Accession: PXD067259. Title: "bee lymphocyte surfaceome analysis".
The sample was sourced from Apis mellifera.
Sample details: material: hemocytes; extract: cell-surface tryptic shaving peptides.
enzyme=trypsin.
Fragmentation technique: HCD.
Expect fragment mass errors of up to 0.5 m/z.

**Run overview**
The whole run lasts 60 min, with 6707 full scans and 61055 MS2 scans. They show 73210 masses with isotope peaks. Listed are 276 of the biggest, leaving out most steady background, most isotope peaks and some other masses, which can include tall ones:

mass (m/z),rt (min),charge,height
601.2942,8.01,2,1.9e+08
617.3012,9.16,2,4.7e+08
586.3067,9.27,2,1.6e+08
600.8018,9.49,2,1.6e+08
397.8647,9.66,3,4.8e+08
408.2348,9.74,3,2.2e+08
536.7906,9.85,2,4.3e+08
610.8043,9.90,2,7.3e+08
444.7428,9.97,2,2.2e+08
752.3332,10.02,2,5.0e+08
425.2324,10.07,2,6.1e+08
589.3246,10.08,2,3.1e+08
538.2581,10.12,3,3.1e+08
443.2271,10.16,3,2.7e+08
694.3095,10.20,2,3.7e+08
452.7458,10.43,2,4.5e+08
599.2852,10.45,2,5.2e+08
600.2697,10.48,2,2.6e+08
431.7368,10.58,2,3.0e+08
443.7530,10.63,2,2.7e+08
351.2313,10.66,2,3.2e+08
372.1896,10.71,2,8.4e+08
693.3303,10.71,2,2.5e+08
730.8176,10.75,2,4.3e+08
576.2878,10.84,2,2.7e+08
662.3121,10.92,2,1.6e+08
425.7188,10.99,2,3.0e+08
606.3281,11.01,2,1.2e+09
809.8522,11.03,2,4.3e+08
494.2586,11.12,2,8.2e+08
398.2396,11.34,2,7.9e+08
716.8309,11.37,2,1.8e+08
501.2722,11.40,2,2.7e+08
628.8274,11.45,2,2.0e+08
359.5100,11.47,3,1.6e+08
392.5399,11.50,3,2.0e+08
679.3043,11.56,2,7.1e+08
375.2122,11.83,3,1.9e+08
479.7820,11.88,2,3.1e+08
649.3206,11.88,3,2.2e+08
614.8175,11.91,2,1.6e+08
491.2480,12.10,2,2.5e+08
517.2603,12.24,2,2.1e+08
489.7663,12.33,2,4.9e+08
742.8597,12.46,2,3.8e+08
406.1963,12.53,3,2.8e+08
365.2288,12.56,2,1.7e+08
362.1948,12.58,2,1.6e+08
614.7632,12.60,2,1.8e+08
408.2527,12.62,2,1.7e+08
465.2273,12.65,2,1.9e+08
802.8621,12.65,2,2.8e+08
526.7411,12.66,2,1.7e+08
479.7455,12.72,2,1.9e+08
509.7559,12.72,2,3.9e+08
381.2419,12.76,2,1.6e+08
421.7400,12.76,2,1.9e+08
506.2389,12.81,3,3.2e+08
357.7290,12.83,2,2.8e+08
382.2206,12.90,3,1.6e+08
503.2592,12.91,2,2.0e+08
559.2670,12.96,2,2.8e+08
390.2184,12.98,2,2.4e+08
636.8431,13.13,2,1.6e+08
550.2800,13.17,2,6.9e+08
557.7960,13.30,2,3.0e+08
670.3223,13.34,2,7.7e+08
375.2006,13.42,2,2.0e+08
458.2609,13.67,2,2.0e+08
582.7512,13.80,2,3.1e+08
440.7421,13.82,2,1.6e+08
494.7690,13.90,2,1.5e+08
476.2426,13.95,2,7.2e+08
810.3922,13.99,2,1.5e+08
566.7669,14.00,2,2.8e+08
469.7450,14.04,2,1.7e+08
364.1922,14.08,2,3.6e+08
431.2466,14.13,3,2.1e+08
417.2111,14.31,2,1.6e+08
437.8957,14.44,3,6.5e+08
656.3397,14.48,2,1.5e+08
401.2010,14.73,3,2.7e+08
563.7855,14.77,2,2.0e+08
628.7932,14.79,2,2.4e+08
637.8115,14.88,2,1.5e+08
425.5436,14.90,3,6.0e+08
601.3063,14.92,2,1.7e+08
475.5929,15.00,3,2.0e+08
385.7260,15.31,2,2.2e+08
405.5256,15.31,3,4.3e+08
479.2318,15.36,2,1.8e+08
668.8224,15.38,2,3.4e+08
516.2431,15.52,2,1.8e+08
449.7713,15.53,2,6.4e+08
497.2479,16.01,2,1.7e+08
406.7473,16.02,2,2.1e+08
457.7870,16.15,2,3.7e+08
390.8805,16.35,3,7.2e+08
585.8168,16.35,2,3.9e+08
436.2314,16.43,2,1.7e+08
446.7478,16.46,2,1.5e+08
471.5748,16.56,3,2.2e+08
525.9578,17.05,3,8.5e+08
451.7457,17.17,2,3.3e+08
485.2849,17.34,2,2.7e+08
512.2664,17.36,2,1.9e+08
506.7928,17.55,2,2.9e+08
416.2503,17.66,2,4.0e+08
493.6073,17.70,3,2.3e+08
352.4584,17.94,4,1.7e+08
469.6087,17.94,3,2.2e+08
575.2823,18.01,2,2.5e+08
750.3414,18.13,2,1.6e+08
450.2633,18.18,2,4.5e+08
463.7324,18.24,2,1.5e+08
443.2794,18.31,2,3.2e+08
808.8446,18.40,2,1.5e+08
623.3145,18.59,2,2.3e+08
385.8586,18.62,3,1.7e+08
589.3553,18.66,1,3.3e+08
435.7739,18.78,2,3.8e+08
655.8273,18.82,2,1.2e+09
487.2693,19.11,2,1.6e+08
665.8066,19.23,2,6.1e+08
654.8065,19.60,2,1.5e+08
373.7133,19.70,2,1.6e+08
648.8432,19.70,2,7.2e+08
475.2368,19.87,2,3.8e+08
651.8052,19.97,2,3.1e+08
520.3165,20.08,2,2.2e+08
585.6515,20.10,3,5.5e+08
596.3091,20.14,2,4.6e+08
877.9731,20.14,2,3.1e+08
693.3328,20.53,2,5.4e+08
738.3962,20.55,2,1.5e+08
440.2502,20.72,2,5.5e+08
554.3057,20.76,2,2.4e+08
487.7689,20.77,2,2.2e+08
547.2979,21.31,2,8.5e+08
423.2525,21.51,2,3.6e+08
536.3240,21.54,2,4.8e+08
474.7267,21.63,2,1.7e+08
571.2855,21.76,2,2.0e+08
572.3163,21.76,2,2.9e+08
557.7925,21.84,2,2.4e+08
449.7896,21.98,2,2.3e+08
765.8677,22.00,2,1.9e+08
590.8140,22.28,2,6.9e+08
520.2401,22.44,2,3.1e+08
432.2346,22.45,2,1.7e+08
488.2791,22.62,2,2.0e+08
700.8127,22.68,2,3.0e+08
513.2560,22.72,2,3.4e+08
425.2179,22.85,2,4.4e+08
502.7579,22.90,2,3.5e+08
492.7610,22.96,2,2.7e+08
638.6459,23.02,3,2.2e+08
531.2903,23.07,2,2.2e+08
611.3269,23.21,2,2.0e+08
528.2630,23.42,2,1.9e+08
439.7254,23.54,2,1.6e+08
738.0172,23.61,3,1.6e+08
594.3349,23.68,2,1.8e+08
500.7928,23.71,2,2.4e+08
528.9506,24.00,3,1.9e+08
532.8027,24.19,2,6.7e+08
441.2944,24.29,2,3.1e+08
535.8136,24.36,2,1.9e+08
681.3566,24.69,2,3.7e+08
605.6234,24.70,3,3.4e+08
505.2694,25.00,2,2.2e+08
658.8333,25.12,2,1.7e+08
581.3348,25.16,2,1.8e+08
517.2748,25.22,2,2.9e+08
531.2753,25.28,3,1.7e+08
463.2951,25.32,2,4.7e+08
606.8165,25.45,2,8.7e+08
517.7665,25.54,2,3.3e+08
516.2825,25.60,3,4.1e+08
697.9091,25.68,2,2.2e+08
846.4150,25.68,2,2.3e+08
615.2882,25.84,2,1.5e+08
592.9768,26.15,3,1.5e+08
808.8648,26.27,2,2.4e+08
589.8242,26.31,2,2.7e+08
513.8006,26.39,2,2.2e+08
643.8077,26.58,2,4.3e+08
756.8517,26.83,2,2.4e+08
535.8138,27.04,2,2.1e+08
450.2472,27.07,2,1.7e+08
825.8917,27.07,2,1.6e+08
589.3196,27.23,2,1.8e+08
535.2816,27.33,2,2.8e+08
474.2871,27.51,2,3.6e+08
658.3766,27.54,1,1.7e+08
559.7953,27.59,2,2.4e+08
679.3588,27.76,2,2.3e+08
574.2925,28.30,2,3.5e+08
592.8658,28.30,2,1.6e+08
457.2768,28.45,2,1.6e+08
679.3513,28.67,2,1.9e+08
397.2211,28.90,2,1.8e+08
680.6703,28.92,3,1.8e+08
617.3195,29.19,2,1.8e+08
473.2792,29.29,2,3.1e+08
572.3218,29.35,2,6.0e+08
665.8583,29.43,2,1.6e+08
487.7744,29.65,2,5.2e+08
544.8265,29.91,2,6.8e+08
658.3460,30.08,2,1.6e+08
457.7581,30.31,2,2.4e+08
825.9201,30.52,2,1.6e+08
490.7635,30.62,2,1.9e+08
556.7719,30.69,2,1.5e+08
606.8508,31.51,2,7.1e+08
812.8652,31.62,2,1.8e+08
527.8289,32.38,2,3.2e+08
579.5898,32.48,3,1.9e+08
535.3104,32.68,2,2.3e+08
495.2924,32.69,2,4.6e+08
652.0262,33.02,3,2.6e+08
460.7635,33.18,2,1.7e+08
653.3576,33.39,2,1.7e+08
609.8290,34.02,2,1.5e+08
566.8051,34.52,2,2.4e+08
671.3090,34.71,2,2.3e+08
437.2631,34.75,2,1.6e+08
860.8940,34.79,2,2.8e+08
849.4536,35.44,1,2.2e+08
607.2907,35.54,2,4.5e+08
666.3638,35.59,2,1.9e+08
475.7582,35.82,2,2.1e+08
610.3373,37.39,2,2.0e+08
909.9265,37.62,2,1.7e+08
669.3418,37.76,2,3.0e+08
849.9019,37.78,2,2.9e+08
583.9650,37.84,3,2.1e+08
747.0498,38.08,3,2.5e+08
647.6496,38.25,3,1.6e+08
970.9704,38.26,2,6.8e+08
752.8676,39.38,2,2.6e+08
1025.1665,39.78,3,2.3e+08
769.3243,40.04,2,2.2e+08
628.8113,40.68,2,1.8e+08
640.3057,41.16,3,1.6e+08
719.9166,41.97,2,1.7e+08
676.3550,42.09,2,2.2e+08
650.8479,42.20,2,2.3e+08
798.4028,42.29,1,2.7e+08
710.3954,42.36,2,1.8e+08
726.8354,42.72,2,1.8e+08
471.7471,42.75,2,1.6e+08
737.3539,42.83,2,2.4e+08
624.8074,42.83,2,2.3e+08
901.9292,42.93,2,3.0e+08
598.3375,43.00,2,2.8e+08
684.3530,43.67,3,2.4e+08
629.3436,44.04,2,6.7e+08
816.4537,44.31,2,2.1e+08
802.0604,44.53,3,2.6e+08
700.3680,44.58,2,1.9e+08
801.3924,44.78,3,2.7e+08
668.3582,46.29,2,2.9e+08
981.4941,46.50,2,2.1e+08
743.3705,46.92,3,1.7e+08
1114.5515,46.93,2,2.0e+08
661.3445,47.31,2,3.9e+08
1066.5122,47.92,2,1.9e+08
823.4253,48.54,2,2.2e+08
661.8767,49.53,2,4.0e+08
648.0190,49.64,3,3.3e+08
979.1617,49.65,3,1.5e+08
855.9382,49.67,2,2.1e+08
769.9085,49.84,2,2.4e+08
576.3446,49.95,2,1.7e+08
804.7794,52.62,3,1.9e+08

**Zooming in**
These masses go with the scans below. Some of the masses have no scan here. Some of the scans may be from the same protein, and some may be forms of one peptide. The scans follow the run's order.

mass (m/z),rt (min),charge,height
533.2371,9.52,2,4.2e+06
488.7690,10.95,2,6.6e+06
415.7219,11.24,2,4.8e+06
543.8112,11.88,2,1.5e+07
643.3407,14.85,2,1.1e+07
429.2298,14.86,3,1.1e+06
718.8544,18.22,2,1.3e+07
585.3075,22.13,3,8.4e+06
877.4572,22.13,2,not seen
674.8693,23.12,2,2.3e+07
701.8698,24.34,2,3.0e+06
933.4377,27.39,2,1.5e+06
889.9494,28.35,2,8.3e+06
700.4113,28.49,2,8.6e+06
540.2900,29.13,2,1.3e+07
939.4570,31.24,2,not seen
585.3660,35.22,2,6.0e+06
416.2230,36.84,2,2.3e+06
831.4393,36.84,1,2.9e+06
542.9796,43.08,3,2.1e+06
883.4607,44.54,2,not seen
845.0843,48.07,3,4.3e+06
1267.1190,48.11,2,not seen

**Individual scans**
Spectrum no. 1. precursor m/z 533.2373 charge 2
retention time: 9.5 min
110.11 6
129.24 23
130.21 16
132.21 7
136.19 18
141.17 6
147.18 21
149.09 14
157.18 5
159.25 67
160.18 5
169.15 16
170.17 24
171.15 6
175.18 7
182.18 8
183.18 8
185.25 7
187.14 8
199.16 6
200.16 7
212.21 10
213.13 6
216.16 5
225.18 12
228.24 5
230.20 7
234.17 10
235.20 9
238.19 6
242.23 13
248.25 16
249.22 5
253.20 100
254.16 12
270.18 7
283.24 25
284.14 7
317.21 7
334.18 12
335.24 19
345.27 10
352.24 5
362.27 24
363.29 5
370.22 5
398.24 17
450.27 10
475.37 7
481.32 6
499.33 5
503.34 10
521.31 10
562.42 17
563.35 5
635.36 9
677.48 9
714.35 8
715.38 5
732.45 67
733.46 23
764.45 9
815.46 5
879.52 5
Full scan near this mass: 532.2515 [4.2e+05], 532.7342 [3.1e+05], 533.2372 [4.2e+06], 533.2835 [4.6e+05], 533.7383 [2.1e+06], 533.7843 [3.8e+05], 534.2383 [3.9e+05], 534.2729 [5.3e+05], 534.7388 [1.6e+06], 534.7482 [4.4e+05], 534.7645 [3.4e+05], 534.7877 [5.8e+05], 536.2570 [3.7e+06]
Labelled peaks: 129.24 y1-18, 147.18 y1, 216.16 y2-18, 234.17 y2, 317.21 y3-18, 334.18 b2, 335.24 y3, 450.27 y4, 521.31 y5, 635.36 y6, 732.45 y7, 733.46 y7+i, 879.52 y8
Sequence: WM[Oxidation]PNADTSK
Conf.: 0.99
Also possible: none in contention
From: Dihydropteridine reductase (LOC409160, A0A7M7R5K9)

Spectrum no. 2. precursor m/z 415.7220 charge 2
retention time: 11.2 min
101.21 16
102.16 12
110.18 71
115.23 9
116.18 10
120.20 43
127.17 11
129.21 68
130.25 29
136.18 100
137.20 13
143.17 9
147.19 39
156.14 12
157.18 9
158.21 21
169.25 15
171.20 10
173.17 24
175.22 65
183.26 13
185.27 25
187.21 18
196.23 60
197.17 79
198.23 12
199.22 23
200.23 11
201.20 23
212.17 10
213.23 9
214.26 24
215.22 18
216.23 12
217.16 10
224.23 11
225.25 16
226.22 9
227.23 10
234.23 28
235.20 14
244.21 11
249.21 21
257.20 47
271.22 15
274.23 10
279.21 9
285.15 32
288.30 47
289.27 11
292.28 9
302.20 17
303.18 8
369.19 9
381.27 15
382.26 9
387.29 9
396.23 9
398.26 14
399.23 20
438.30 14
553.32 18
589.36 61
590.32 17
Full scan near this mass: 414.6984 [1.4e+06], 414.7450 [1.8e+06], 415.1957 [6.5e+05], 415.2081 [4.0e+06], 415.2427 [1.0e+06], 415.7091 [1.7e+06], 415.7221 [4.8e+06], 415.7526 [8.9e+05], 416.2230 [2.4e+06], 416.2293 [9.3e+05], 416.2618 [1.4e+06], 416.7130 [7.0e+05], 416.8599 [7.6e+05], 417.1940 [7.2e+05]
Labelled peaks: 101.21 a1, 175.22 y1, 214.26 a2, 224.23 b2-18, 225.25 b2-17, 271.22 a3 or y2-17, 288.30 y2, 396.23 b4-18, 589.36 y5, 590.32 y5+i
Sequence: QIGDELR
Conf.: 0.50
Also possible: none in contention
From: aldehyde dehydrogenase (NAD(+)) (411140, A0A7M7R8K7), if the peptide is right

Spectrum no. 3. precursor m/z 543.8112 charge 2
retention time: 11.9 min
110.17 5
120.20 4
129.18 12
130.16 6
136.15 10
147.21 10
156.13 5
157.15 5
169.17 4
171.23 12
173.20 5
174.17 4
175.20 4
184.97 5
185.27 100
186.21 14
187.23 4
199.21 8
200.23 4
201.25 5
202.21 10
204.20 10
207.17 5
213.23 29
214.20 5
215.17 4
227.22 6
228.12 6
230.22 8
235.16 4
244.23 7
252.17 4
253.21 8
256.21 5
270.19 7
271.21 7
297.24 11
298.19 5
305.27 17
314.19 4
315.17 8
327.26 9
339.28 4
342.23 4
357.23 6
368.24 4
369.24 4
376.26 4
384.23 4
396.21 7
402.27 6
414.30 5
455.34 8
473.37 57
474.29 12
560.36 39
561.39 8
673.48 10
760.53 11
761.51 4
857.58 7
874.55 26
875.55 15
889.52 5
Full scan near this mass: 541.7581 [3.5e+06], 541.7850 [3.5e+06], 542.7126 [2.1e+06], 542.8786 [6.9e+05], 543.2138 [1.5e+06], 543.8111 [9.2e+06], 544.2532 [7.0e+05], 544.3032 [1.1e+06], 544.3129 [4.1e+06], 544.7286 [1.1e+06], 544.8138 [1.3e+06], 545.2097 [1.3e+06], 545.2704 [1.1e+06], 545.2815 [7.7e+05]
Labelled peaks: 129.18 y1-18, 147.21 y1, 185.27 a2, 204.20 y2, 213.23 b2, 305.27 y3, 327.26 b3, 376.26 y4, 396.21 b4-18, 414.30 b4, 455.34 y5-18, 473.37 y5, 474.29 y5+i, 560.36 y6, 561.39 y6+i, 673.48 y7, 760.53 y8, 761.51 y8+i, 857.58 y9-17, 874.55 y9, 875.55 y9+i
Sequence: VINSISPATGK
Conf.: 0.99
Also possible: none in contention
From: aldehyde dehydrogenase (NAD(+)) (411140, A0A7M7R8K7)

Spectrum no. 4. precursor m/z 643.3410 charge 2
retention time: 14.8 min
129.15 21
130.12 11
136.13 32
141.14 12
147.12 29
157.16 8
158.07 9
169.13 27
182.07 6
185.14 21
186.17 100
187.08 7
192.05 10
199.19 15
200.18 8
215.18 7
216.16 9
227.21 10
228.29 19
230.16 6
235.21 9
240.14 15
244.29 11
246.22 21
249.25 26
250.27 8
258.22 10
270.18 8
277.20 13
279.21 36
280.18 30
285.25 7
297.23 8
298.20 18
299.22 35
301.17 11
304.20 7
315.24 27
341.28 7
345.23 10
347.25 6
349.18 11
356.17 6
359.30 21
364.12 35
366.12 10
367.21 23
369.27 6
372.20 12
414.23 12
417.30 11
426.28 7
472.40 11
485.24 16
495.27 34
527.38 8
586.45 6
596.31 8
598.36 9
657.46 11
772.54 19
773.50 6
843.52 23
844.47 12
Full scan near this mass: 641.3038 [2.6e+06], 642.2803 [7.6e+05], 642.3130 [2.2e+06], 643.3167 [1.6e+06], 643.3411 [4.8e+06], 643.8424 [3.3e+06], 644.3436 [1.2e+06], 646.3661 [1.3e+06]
Labelled peaks: 129.15 y1-18, 147.12 y1, 158.07 a2, 169.13 b2-17, 186.17 b2, 246.22 y2, 297.23 b3-18, 298.20 b3-17, 315.24 b3, 341.28 y3-18, 359.30 y3, 426.28 b4-17, 472.40 y4, 586.45 y5, 657.46 y6, 772.54 y7, 773.50 y7+i, 843.52 y8, 844.47 y8+i
Sequence: ANEQADANIIVK
Conf.: 0.99
Also possible: none in contention
From: Dihydropteridine reductase (LOC409160, A0A7M7R5K9)

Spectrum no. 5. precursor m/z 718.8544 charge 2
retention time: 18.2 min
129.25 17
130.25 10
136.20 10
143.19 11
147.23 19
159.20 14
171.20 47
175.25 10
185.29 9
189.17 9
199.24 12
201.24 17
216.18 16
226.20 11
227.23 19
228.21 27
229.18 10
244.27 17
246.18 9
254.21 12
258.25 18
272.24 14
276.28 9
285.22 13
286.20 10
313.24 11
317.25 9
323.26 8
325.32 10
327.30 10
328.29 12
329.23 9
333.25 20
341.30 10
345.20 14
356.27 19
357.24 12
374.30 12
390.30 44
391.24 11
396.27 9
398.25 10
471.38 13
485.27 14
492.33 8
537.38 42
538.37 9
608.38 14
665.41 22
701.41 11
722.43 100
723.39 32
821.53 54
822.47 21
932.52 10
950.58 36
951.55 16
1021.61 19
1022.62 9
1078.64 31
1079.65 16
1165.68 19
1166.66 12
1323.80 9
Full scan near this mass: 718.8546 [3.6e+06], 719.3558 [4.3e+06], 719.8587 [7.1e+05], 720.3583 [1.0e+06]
Labelled peaks: 129.25 y1-18, 143.19 a2, 147.23 y1, 171.20 b2, 244.27 a3, 254.21 b3-18, 258.25 y2-18, 272.24 b3, 276.28 y2, 333.25 y3, 341.30 b4-18, 390.30 y4, 391.24 y4+i, 398.25 b5-18, 537.38 y5, 538.37 y5+i, 608.38 y6, 665.41 y7, 722.43 y8, 723.39 y8+i, 821.53 y9, 822.47 y9+i, 932.52 y10-18, 950.58 y10, 951.55 y10+i, 1021.61 y11, 1022.62 y11+i, 1078.64 y12, 1079.65 y12+i, 1165.68 y13, 1166.66 y13+i, 1323.80 y15
Sequence: IGTSGAEVGGAFGGEK
Conf.: 0.99
Also possible: none in contention
From: aldehyde dehydrogenase (NAD(+)) (411140, A0A7M7R8K7)

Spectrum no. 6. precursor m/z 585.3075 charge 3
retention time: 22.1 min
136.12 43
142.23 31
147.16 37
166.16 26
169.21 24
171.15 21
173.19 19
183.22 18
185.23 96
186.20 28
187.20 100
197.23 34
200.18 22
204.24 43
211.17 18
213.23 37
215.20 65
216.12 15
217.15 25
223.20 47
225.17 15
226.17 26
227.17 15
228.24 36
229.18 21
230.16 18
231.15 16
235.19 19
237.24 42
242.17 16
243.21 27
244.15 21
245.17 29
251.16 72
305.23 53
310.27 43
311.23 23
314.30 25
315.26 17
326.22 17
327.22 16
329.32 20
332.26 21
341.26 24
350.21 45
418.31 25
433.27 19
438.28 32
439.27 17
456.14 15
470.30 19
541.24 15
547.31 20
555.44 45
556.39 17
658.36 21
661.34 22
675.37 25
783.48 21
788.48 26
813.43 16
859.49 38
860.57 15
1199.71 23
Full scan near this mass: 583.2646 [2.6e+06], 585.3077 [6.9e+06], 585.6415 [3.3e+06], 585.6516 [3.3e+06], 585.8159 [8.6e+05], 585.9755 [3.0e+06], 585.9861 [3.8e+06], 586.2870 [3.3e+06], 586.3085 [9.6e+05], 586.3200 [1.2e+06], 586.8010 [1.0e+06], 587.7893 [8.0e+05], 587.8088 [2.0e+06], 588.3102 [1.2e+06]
Labelled peaks: 147.16 y1, 187.20 a2, 197.23 b2-18, 204.24 y2, 215.20 b2, 305.23 y3, 310.27 b3-18, 418.31 y4, 555.44 b5 or y5, 1199.71 y11 or b11
Sequence: LTIVQNDDNSVHITGK
Conf.: 0.99
Also possible: none in contention
From: Superoxide dismutase [Cu-Zn] (A0A1B1JID1)

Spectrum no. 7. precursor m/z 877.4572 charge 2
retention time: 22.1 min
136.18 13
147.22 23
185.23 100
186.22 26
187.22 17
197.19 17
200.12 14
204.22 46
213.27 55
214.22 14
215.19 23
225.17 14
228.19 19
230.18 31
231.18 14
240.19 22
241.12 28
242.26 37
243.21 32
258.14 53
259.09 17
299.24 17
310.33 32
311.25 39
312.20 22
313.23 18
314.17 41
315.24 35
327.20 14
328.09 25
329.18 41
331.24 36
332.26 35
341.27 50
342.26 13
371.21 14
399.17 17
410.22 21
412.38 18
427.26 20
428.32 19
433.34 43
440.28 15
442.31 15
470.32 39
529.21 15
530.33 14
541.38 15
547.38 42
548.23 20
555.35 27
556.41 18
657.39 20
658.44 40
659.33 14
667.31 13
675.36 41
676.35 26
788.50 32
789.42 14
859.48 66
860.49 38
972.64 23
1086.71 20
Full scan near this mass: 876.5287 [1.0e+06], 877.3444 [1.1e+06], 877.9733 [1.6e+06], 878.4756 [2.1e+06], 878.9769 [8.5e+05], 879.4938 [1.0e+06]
The same neutral mass as scan 6, in a different charge state and at about the same time. The peaks in common include scan 6's b2, y1 and y2.
Labelled peaks: 147.22 y1, 197.19 b2-18, 204.22 y2, 215.19 b2, 310.33 b3-18, 328.09 b3, 399.17 a4, 427.26 b4, 555.35 y5 or b5
Sequence: LTIVQNDDNSVHITGK
Conf.: 0.90
Also possible: none in contention
From: Superoxide dismutase [Cu-Zn] (A0A1B1JID1)

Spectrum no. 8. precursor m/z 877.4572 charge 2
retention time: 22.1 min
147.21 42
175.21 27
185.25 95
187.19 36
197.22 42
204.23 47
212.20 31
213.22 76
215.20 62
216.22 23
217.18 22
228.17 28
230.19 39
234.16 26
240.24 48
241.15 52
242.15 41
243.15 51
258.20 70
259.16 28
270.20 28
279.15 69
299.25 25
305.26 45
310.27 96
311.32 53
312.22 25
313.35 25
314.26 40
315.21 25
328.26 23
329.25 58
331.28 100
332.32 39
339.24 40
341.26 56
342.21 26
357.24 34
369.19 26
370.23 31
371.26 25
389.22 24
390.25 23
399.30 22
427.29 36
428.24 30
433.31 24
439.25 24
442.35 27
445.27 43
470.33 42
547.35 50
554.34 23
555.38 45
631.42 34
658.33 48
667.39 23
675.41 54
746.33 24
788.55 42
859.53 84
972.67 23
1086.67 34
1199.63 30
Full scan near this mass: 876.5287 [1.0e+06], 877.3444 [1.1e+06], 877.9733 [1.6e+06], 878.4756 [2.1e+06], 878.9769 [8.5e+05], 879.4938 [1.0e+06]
The same precursor as scan 7 and at about the same time. Recurring here: scan 7's b2, b3, b4, y1 and y2.
Labelled peaks: 147.21 y1, 187.19 a2, 197.22 b2-18, 204.23 y2, 215.20 b2, 305.26 y3, 310.27 b3-18, 328.26 b3, 399.30 a4, 427.29 b4, 555.38 y5 or b5, 1199.63 y11 or b11
Sequence: LTIVQNDDNSVHITGK
Conf.: 0.99
Also possible: none in contention
From: Superoxide dismutase [Cu-Zn] (A0A1B1JID1)

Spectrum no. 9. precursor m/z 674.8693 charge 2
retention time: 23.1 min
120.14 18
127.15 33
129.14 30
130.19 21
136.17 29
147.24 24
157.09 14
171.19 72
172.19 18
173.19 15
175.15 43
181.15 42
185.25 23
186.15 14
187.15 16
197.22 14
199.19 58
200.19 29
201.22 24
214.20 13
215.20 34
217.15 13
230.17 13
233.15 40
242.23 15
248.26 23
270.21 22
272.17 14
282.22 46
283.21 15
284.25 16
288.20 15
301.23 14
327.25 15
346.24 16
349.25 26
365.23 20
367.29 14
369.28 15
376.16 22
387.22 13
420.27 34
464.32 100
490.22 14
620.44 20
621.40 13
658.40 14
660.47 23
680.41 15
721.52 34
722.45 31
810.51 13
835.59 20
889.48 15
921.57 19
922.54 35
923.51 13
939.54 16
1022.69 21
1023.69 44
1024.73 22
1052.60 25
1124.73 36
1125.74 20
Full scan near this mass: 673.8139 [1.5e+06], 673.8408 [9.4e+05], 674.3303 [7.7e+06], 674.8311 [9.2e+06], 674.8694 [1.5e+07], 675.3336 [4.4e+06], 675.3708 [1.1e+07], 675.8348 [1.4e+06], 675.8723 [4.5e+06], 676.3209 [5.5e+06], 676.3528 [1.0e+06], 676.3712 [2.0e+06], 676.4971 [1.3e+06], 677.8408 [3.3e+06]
Labelled peaks: 129.14 b2, 147.24 y1, 248.26 y2, 327.25 b4, 349.25 y3, 420.27 y4, 620.44 y6, 721.52 y7, 921.57 y9, 1022.69 y10
Sequence: GAPTTSLTSIATTK
Conf.: 0.90
Also possible: none in contention
From: aldehyde dehydrogenase (NAD(+)) (411140, A0A7M7R8K7)

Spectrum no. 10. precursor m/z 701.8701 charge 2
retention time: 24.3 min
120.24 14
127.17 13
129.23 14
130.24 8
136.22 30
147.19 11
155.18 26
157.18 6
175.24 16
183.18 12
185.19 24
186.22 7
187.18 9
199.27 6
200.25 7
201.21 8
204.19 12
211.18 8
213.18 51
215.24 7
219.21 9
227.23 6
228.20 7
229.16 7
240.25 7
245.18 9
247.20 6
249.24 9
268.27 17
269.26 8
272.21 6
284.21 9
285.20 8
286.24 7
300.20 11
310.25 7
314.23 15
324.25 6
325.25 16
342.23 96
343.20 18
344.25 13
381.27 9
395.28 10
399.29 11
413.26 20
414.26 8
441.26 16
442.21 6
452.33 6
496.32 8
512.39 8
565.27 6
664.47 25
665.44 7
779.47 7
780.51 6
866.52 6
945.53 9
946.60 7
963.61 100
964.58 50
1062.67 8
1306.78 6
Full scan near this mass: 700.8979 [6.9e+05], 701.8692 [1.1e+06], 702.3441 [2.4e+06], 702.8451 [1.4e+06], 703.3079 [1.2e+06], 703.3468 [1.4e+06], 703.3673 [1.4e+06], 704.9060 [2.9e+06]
Labelled peaks: 127.17 a2, 129.23 y1-18, 136.22 Imm-Y, 147.19 y1, 155.18 b2, 240.25 a3, 268.27 b3, 310.25 y2, 381.27 y3 or b4, 496.32 y4, 664.47 y12-18^2
Sequence: GPLLNQNAVDAYK
Conf.: 0.99
Also possible: none in contention
From: aldehyde dehydrogenase (NAD(+)) (411140, A0A7M7R8K7)

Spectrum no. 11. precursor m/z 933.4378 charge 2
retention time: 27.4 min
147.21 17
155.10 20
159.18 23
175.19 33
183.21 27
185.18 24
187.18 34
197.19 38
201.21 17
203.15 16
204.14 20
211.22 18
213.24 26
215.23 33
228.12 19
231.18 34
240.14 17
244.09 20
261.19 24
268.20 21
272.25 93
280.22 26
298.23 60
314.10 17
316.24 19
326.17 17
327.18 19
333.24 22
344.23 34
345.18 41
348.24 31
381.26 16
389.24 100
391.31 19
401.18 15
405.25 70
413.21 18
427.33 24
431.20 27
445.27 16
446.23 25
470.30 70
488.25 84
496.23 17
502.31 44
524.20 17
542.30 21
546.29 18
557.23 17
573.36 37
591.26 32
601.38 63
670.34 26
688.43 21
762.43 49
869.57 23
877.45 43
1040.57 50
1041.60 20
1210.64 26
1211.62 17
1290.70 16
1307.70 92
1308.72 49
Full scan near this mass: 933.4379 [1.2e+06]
Labelled peaks: 147.21 y1, 159.18 Imm-W, 187.18 a2, 197.19 b2-18, 204.14 y2, 215.23 b2, 298.23 b3-18, 316.24 b3, 348.24 y4, 405.25 y5, 427.33 b4-18, 445.27 b4, 542.30 b5-17, 573.36 y6-18, 591.26 y6, 688.43 y7-17, 762.43 y8, 877.45 y9, 1040.57 y10, 1041.60 y10+i, 1210.64 y12, 1211.62 y12+i, 1307.70 y13, 1308.72 y13+i
Sequence: LTTENPGLYDGNWGGSGK
Conf.: 0.99
Also possible: none in contention
From: aldehyde dehydrogenase (NAD(+)) (411140, A0A7M7R8K7)

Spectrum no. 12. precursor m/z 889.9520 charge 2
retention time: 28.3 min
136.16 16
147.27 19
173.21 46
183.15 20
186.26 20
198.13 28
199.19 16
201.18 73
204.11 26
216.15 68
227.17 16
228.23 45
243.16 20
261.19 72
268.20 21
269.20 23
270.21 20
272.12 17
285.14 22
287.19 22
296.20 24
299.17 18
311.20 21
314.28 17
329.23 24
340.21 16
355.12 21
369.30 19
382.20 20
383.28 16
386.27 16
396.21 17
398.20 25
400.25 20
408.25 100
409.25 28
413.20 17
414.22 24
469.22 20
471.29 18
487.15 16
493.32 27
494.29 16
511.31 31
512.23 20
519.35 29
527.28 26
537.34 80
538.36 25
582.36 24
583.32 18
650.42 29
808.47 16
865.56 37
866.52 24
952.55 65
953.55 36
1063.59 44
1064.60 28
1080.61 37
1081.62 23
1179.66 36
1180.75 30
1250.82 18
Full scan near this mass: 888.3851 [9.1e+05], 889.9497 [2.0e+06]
Labelled peaks: 147.27 y1, 173.21 a2, 183.15 b2-18, 186.26 y2-18, 201.18 b2, 204.11 y2, 243.16 y3-18, 261.19 y3, 296.20 b3-18, 314.28 b3, 400.25 a4, 408.25 y4, 409.25 y4+i, 511.31 b5-18, 519.35 y5-18, 537.34 y5, 538.36 y5+i, 582.36 b6-18, 650.42 y6, 808.47 y8, 865.56 y9, 866.52 y9+i, 952.55 y10, 953.55 y10+i, 1063.59 y11-17, 1064.60 y11-17+i, 1080.61 y11, 1081.62 y11+i, 1179.66 y12, 1180.75 y12+i, 1250.82 y13
Sequence: EAINTAVQSGGTIEFGGK
Conf.: 0.99
Also possible: none in contention
From: aldehyde dehydrogenase (NAD(+)) (411140, A0A7M7R8K7)

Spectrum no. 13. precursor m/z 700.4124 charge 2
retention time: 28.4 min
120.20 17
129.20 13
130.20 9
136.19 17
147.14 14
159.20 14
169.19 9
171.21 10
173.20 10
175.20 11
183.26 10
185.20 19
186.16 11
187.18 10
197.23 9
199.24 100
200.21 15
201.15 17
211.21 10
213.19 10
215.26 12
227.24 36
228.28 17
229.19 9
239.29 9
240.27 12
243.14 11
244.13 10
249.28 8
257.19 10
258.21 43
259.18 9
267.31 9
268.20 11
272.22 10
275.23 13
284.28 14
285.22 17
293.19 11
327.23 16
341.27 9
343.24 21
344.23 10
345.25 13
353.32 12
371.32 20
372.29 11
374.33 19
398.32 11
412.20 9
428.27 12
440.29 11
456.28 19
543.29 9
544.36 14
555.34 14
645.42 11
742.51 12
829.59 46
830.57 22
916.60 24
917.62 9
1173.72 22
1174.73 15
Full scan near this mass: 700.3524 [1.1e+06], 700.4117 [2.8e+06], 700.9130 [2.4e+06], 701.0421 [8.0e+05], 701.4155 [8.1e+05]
Labelled peaks: 129.20 y1-18, 147.14 y1, 199.24 a2, 227.24 b2, 257.19 y2-18, 258.21 y2-17, 275.23 y2, 343.24 a4, 353.32 b4-18, 371.32 b4, 374.33 y3, 544.36 y5, 645.42 y6, 829.59 y8, 830.57 y8+i, 916.60 y9, 917.62 y9+i, 1173.72 y12, 1174.73 y12+i
Sequence: LISGLSPSTGIVQK
Conf.: 0.99
Also possible: none in contention
From: aldehyde dehydrogenase (NAD(+)) (411140, A0A7M7R8K7)

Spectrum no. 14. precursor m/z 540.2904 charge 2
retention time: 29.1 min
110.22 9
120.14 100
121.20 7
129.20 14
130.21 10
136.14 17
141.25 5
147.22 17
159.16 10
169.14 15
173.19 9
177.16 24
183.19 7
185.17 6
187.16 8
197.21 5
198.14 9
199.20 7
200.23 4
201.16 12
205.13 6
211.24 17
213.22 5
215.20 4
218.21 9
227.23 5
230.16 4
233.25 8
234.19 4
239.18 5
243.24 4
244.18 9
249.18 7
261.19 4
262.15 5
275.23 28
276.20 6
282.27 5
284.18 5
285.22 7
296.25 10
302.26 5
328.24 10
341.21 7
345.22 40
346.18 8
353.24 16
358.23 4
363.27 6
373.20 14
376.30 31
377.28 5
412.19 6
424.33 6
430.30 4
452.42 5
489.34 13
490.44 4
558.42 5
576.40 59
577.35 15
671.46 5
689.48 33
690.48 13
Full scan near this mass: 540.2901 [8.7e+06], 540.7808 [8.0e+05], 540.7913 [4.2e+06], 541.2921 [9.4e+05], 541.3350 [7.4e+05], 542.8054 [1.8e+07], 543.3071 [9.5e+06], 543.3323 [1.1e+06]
Labelled peaks: 120.14 Imm-F, 129.20 y1-18, 147.22 y1, 159.16 a2, 169.14 b2-18, 187.16 b2, 201.16 y2-17, 218.21 y2, 244.18 b3, 275.23 y3, 345.22 y7^2, 358.23 y4-18, 363.27 a4, 373.20 b4-18, 376.30 y4, 377.28 y4+i, 489.34 y5, 490.44 y5+i, 558.42 y6-18, 576.40 y6, 577.35 y6+i, 671.46 y7-18, 689.48 y7, 690.48 y7+i
Sequence: EGGFLSLTGAK
Conf.: 0.99
Also possible: none in contention
From: Dihydropteridine reductase (LOC409160, A0A7M7R5K9)

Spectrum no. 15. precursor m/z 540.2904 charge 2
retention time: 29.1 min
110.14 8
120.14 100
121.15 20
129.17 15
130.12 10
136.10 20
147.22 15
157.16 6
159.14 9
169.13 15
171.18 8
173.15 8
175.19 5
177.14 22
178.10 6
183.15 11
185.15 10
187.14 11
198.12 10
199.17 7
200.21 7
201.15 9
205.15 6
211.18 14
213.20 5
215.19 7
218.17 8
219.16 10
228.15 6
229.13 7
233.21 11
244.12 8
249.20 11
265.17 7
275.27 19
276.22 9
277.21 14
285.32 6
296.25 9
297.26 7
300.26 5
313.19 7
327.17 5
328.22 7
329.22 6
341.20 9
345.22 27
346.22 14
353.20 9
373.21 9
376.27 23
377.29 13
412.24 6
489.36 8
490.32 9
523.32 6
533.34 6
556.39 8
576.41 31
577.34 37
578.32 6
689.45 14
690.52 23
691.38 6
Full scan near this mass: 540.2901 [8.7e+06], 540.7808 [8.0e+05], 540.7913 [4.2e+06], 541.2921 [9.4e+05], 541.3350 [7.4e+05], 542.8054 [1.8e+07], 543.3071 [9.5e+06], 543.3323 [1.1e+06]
Same precursor as scan 14 and at about the same time. Recurring here: scan 14's b3, y1, y2, y3, y4, y5, y6 and y7.
Labelled peaks: 120.14 Imm-F, 129.17 y1-18, 147.22 y1, 159.14 a2, 169.13 b2-18, 187.14 b2, 201.15 y2-17, 218.17 y2, 244.12 b3, 275.27 y3, 373.21 b4-18, 376.27 y4, 489.36 y5, 576.41 y6, 689.45 y7
Sequence: EGGFLSLTGAK
Conf.: 0.99
Also possible: none in contention
From: Dihydropteridine reductase (LOC409160, A0A7M7R5K9)

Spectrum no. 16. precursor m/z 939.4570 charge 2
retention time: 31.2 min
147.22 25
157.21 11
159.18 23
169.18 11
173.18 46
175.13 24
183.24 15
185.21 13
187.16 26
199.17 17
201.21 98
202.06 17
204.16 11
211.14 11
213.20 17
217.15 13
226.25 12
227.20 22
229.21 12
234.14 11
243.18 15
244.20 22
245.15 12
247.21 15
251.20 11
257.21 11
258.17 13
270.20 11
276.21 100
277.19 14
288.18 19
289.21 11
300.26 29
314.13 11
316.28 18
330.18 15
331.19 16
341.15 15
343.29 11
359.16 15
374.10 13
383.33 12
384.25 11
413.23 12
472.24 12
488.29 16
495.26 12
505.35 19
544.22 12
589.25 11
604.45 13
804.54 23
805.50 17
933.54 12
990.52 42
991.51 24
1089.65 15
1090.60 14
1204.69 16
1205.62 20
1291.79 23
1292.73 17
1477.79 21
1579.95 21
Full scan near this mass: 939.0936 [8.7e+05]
Labelled peaks: 157.21 y1-18, 173.18 a2, 175.13 y1, 183.24 b2-18, 201.21 b2, 276.21 y2, 300.26 b3, 383.33 b4-18, 488.29 y4-17, 505.35 y4, 604.45 y5, 804.54 y7, 933.54 y8, 990.52 y9, 991.51 y9+i, 1089.65 y10, 1204.69 y11, 1291.79 y12, 1292.73 y12+i, 1477.79 y14
Sequence: SLVTGESDVGESLVNDTR
Conf.: 0.99
Also possible: none in contention
From: aldehyde dehydrogenase (NAD(+)) (411140, A0A7M7R8K7)

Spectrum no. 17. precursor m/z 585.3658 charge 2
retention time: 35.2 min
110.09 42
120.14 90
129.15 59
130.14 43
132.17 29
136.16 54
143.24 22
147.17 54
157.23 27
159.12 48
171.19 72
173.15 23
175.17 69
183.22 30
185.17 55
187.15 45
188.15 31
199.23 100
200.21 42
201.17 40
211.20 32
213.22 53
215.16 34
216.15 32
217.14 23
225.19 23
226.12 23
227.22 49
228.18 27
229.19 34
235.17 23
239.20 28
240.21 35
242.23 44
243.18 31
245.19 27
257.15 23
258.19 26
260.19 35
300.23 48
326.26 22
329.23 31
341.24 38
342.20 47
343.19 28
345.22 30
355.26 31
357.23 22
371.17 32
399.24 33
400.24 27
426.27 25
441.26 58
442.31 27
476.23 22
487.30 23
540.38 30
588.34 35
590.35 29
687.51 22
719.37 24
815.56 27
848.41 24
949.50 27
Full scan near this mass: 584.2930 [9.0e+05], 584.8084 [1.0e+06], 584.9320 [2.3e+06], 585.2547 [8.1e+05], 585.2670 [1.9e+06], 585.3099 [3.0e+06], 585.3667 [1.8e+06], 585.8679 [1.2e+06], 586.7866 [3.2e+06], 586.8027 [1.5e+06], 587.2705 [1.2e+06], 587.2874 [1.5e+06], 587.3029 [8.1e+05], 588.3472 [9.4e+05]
Labelled peaks: 129.15 y1-18, 147.17 y1, 199.23 a2, 227.22 b2, 242.23 y2-18, 260.19 y2, 355.26 b3, 487.30 y4, 588.34 y5, 687.51 y6, 815.56 y7
Sequence: ILQQVTNILK
Conf.: 0.99
Also possible: none in contention
From: Dihydropteridine reductase (LOC409160, A0A7M7R5K9)

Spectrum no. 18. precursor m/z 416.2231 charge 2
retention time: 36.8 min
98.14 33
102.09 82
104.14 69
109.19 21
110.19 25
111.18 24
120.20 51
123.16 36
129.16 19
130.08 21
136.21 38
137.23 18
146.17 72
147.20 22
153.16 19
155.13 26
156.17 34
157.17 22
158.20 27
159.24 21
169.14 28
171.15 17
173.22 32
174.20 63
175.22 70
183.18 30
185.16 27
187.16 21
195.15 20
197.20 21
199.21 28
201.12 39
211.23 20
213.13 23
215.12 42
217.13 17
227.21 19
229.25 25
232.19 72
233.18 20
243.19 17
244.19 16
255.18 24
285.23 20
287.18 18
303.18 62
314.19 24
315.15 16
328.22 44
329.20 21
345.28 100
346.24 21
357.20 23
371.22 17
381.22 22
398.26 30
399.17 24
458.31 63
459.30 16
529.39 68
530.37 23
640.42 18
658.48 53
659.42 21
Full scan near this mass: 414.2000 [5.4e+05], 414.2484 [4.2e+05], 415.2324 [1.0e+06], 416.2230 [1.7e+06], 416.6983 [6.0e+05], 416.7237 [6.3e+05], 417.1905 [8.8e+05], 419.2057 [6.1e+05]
Labelled peaks: 104.14 Imm-M, 146.17 a1, 158.20 y1-17, 174.20 b1, 175.22 y1, 232.19 y2, 285.23 b2-18, 303.18 b2, 345.28 y3, 458.31 y4, 459.30 y4+i, 529.39 y5, 530.37 y5+i, 640.42 y6-18, 658.48 y6, 659.42 y6+i
Sequence: [Acetyl]-MEAILGR
Conf.: 0.99
Also possible: none in contention
From: Dihydropteridine reductase (LOC409160, A0A7M7R5K9)

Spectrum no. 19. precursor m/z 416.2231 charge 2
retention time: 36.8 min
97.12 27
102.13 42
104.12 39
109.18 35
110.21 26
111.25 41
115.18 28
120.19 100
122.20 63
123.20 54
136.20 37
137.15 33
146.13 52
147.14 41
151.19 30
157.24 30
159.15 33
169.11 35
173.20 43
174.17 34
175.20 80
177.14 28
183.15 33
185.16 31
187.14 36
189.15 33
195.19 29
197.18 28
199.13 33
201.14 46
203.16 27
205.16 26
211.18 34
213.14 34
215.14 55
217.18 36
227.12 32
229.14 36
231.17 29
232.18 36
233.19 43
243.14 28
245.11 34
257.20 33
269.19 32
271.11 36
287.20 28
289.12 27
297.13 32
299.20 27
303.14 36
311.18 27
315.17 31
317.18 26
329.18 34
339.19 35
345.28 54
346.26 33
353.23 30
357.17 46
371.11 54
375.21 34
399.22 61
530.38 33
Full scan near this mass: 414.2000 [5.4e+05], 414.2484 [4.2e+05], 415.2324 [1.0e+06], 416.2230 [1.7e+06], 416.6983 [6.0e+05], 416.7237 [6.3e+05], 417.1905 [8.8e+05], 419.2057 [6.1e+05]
The same precursor as scan 18 and at about the same time. Shared peaks include scan 18's b2, y1, y2 and y3.
Labelled peaks: 104.12 Imm-M, 146.13 a1, 175.20 y1, 232.18 y2, 303.14 b2, 345.28 y3
Sequence: [Acetyl]-MEAILGR
Conf.: 0.90
Also possible: none in contention
From: Dihydropteridine reductase (LOC409160, A0A7M7R5K9)

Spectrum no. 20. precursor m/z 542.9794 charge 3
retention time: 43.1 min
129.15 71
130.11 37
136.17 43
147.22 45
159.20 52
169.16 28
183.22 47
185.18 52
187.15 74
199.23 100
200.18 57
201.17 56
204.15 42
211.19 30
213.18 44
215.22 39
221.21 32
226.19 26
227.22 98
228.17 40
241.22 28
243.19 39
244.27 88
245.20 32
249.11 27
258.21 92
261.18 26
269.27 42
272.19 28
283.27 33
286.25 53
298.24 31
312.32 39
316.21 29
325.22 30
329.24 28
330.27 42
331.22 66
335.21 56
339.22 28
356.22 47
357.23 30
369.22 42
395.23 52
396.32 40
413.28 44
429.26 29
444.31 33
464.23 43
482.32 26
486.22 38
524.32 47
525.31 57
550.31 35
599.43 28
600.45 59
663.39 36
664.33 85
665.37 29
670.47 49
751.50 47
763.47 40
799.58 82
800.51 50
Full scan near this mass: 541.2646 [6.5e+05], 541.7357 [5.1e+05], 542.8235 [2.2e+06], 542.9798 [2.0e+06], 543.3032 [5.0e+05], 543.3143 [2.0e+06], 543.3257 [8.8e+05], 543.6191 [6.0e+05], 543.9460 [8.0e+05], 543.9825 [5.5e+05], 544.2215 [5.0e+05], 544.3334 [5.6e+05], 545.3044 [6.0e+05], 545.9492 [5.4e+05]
Labelled peaks: 129.15 y1-18, 147.22 y1, 204.15 y2, 227.22 b4^2, 335.21 y3, 339.22 b3-17, 356.22 b3, 464.23 y4, 482.32 b9^2, 664.33 y6, 665.37 y6+i, 751.50 b7, 763.47 y7
Sequence: NLKPLGQLVSLEMGK
Conf.: 0.99
Also possible: none in contention
From: aldehyde dehydrogenase (NAD(+)) (411140, A0A7M7R8K7)

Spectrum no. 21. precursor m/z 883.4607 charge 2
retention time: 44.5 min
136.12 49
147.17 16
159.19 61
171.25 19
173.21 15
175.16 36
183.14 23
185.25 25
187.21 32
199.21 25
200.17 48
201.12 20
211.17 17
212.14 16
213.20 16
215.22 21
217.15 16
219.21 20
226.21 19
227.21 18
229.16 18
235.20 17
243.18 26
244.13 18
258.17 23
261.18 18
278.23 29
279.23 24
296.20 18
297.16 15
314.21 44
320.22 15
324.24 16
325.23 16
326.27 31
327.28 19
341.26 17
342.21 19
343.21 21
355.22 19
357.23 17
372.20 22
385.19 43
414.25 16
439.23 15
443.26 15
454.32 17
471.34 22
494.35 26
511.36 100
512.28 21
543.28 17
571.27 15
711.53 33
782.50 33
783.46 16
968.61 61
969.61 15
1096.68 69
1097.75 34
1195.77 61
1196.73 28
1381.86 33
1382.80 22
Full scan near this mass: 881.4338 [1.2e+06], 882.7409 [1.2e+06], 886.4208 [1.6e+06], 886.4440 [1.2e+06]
Labelled peaks: 159.19 Imm-W, 175.16 y1, 183.14 b2-17, 200.17 b2, 229.16 y2-17, 296.20 b3-18, 314.21 b3, 326.27 y3-17, 343.21 y3, 357.23 a4, 385.19 b4, 414.25 y4, 494.35 y5-17, 511.36 y5, 512.28 y5+i, 543.28 a5, 571.27 b5, 711.53 y7, 782.50 y8, 783.46 y8+i, 968.61 y9, 969.61 y9+i, 1096.68 y10, 1097.75 y10+i, 1195.77 y11, 1196.73 y11+i, 1381.86 y12, 1382.80 y12+i
Sequence: AQNAWVQWASIPAPAR
Conf.: 0.99
Also possible: none in contention
From: aldehyde dehydrogenase (NAD(+)) (411140, A0A7M7R8K7)

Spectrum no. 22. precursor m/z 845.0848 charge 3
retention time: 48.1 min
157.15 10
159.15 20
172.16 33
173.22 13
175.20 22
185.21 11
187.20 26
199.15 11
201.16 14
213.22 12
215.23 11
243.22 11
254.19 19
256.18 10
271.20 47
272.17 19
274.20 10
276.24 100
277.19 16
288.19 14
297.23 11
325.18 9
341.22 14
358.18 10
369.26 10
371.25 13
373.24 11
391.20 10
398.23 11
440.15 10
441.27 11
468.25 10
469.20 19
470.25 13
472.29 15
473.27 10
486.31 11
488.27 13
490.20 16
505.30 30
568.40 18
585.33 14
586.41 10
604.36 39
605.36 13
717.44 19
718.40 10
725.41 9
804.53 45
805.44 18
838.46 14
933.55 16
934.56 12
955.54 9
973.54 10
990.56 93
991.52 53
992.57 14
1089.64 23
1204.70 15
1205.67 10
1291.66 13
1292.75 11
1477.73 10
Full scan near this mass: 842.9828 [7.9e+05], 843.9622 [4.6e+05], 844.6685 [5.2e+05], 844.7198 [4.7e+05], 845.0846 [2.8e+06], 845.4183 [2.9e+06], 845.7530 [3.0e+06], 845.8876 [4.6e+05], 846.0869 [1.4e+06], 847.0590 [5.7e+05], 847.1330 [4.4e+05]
Relative to scan 16, this peptide measures about 655.33 Da heavier. The peaks in common include that scan's y5, y7, y8, y9, y10, y11, y12 and y14. Shifted by that mass: scan 16's b3 to 955.54 (b11 here).
Labelled peaks: 157.15 y1-18, 172.16 b2, 175.20 y1, 243.22 a3, 254.19 b3-17, 271.20 b3, 276.24 y2, 341.22 b4-17, 358.18 b4, 373.24 y3-18, 391.20 y3, 398.23 b5-17, 468.25 b6-18, 486.31 b6, 488.27 y4-17, 505.30 y4, 568.40 b7-17, 585.33 b7, 604.36 y5, 605.36 y5+i, 717.44 y6, 718.40 y6+i, 725.41 b9-18, 804.53 y7, 805.44 y7+i, 838.46 b10-18, 933.55 y8, 934.56 y8+i, 955.54 b11, 973.54 y9-17, 990.56 y9, 991.52 y9+i, 1089.64 y10, 1204.70 y11, 1205.67 y11+i, 1291.66 y12, 1292.75 y12+i, 1477.73 y14
Sequence: NGVSGAVASLVTGESDVGESLVNDTR
Conf.: 0.99
Also possible: none in contention
From: aldehyde dehydrogenase (NAD(+)) (411140, A0A7M7R8K7)

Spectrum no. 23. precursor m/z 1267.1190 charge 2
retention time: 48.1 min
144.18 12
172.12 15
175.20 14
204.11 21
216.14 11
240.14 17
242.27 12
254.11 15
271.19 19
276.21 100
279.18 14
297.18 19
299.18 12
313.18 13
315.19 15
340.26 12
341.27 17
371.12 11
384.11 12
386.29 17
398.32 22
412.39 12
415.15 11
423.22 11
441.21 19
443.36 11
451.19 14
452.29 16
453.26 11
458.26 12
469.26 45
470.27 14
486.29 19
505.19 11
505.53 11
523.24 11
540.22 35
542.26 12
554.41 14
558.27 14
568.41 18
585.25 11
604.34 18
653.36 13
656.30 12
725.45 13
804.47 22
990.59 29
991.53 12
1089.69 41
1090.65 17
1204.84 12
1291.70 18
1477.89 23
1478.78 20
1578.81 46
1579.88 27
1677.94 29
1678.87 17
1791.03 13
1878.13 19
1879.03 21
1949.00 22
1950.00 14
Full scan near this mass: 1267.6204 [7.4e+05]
Same neutral mass as scan 22, in a different charge state and at about the same time. Recurring here: that scan's y2, y4, y5, y7, y9, y10, y12 and y14.
Labelled peaks: 144.18 a2, 172.12 b2, 175.20 y1, 254.11 b3-17, 271.19 b3, 276.21 y2, 340.26 b4-18, 341.27 b4-17, 398.32 b5-17, 415.15 b5, 458.26 a6, 469.26 b6-17, 470.27 b6-17+i, 486.29 b6, 505.19 y4, 568.41 b7-17, 585.25 b7, 604.34 y5, 656.30 b8, 725.45 b9-18, 804.47 y7, 990.59 y9, 991.53 y9+i, 1089.69 y10, 1090.65 y10+i, 1291.70 y12, 1477.89 y14, 1478.78 y14+i, 1578.81 y15, 1579.88 y15+i, 1677.94 y16, 1678.87 y16+i, 1791.03 y17, 1878.13 y18, 1879.03 y18+i, 1949.00 y19, 1950.00 y19+i
Sequence: NGVSGAVASLVTGESDVGESLVNDTR
Conf.: 0.99
Also possible: none in contention
From: aldehyde dehydrogenase (NAD(+)) (411140, A0A7M7R8K7)

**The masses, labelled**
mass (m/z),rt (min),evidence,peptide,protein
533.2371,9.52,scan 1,WM[Oxidation]PNADTSK,Dihydropteridine reductase (A0A7M7R5K9)
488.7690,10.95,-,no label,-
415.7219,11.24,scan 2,QIGDELR (uncertain),"aldehyde dehydrogenase (NAD(+)) (A0A7M7R8K7), if the peptide is right"
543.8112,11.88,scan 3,VINSISPATGK,aldehyde dehydrogenase (NAD(+)) (A0A7M7R8K7)
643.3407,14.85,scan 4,ANEQADANIIVK,Dihydropteridine reductase (A0A7M7R5K9)
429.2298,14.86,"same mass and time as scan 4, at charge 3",ANEQADANIIVK,Dihydropteridine reductase (A0A7M7R5K9)
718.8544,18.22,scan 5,IGTSGAEVGGAFGGEK,aldehyde dehydrogenase (NAD(+)) (A0A7M7R8K7)
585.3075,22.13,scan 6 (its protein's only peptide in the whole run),LTIVQNDDNSVHITGK,Superoxide dismutase [Cu-Zn] (A0A1B1JID1) (rests on one peptide)
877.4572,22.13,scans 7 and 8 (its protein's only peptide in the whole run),LTIVQNDDNSVHITGK,Superoxide dismutase [Cu-Zn] (A0A1B1JID1) (rests on one peptide)
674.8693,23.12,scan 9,GAPTTSLTSIATTK,aldehyde dehydrogenase (NAD(+)) (A0A7M7R8K7)
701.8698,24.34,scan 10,GPLLNQNAVDAYK,aldehyde dehydrogenase (NAD(+)) (A0A7M7R8K7)
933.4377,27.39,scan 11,LTTENPGLYDGNWGGSGK,aldehyde dehydrogenase (NAD(+)) (A0A7M7R8K7)
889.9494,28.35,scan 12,EAINTAVQSGGTIEFGGK,aldehyde dehydrogenase (NAD(+)) (A0A7M7R8K7)
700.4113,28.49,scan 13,LISGLSPSTGIVQK,aldehyde dehydrogenase (NAD(+)) (A0A7M7R8K7)
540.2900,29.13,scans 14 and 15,EGGFLSLTGAK,Dihydropteridine reductase (A0A7M7R5K9)
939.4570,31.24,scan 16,SLVTGESDVGESLVNDTR,aldehyde dehydrogenase (NAD(+)) (A0A7M7R8K7)
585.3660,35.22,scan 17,ILQQVTNILK,Dihydropteridine reductase (A0A7M7R5K9)
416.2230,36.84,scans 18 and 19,[Acetyl]-MEAILGR,Dihydropteridine reductase (A0A7M7R5K9)
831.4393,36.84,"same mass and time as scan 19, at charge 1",[Acetyl]-MEAILGR,Dihydropteridine reductase (A0A7M7R5K9)
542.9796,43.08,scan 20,NLKPLGQLVSLEMGK,aldehyde dehydrogenase (NAD(+)) (A0A7M7R8K7)
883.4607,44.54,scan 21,AQNAWVQWASIPAPAR,aldehyde dehydrogenase (NAD(+)) (A0A7M7R8K7)
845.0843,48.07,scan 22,NGVSGAVASLVTGESDVGESLVNDTR,aldehyde dehydrogenase (NAD(+)) (A0A7M7R8K7)
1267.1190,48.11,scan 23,NGVSGAVASLVTGESDVGESLVNDTR,aldehyde dehydrogenase (NAD(+)) (A0A7M7R8K7)

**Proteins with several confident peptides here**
- Scans 1, 4, 14, 15, 17, 18 and 19: 5 peptides of Dihydropteridine reductase (LOC409160, A0A7M7R5K9). These scans cover residues 1-7, 39-50, 62-71, 123-133 and 188-196 of its 237 residues.
- Scans 3, 5, 9, 10, 11, 12, 13, 16, 20, 21, 22 and 23: 11 peptides of aldehyde dehydrogenase (NAD(+)) (411140, A0A7M7R8K7). These scans cover residues 33-61, 81-96, 110-124, 205-218, 227-252, 358-388, 401-414 and 473-488 of its 527 residues. Scan 2 may belong here too.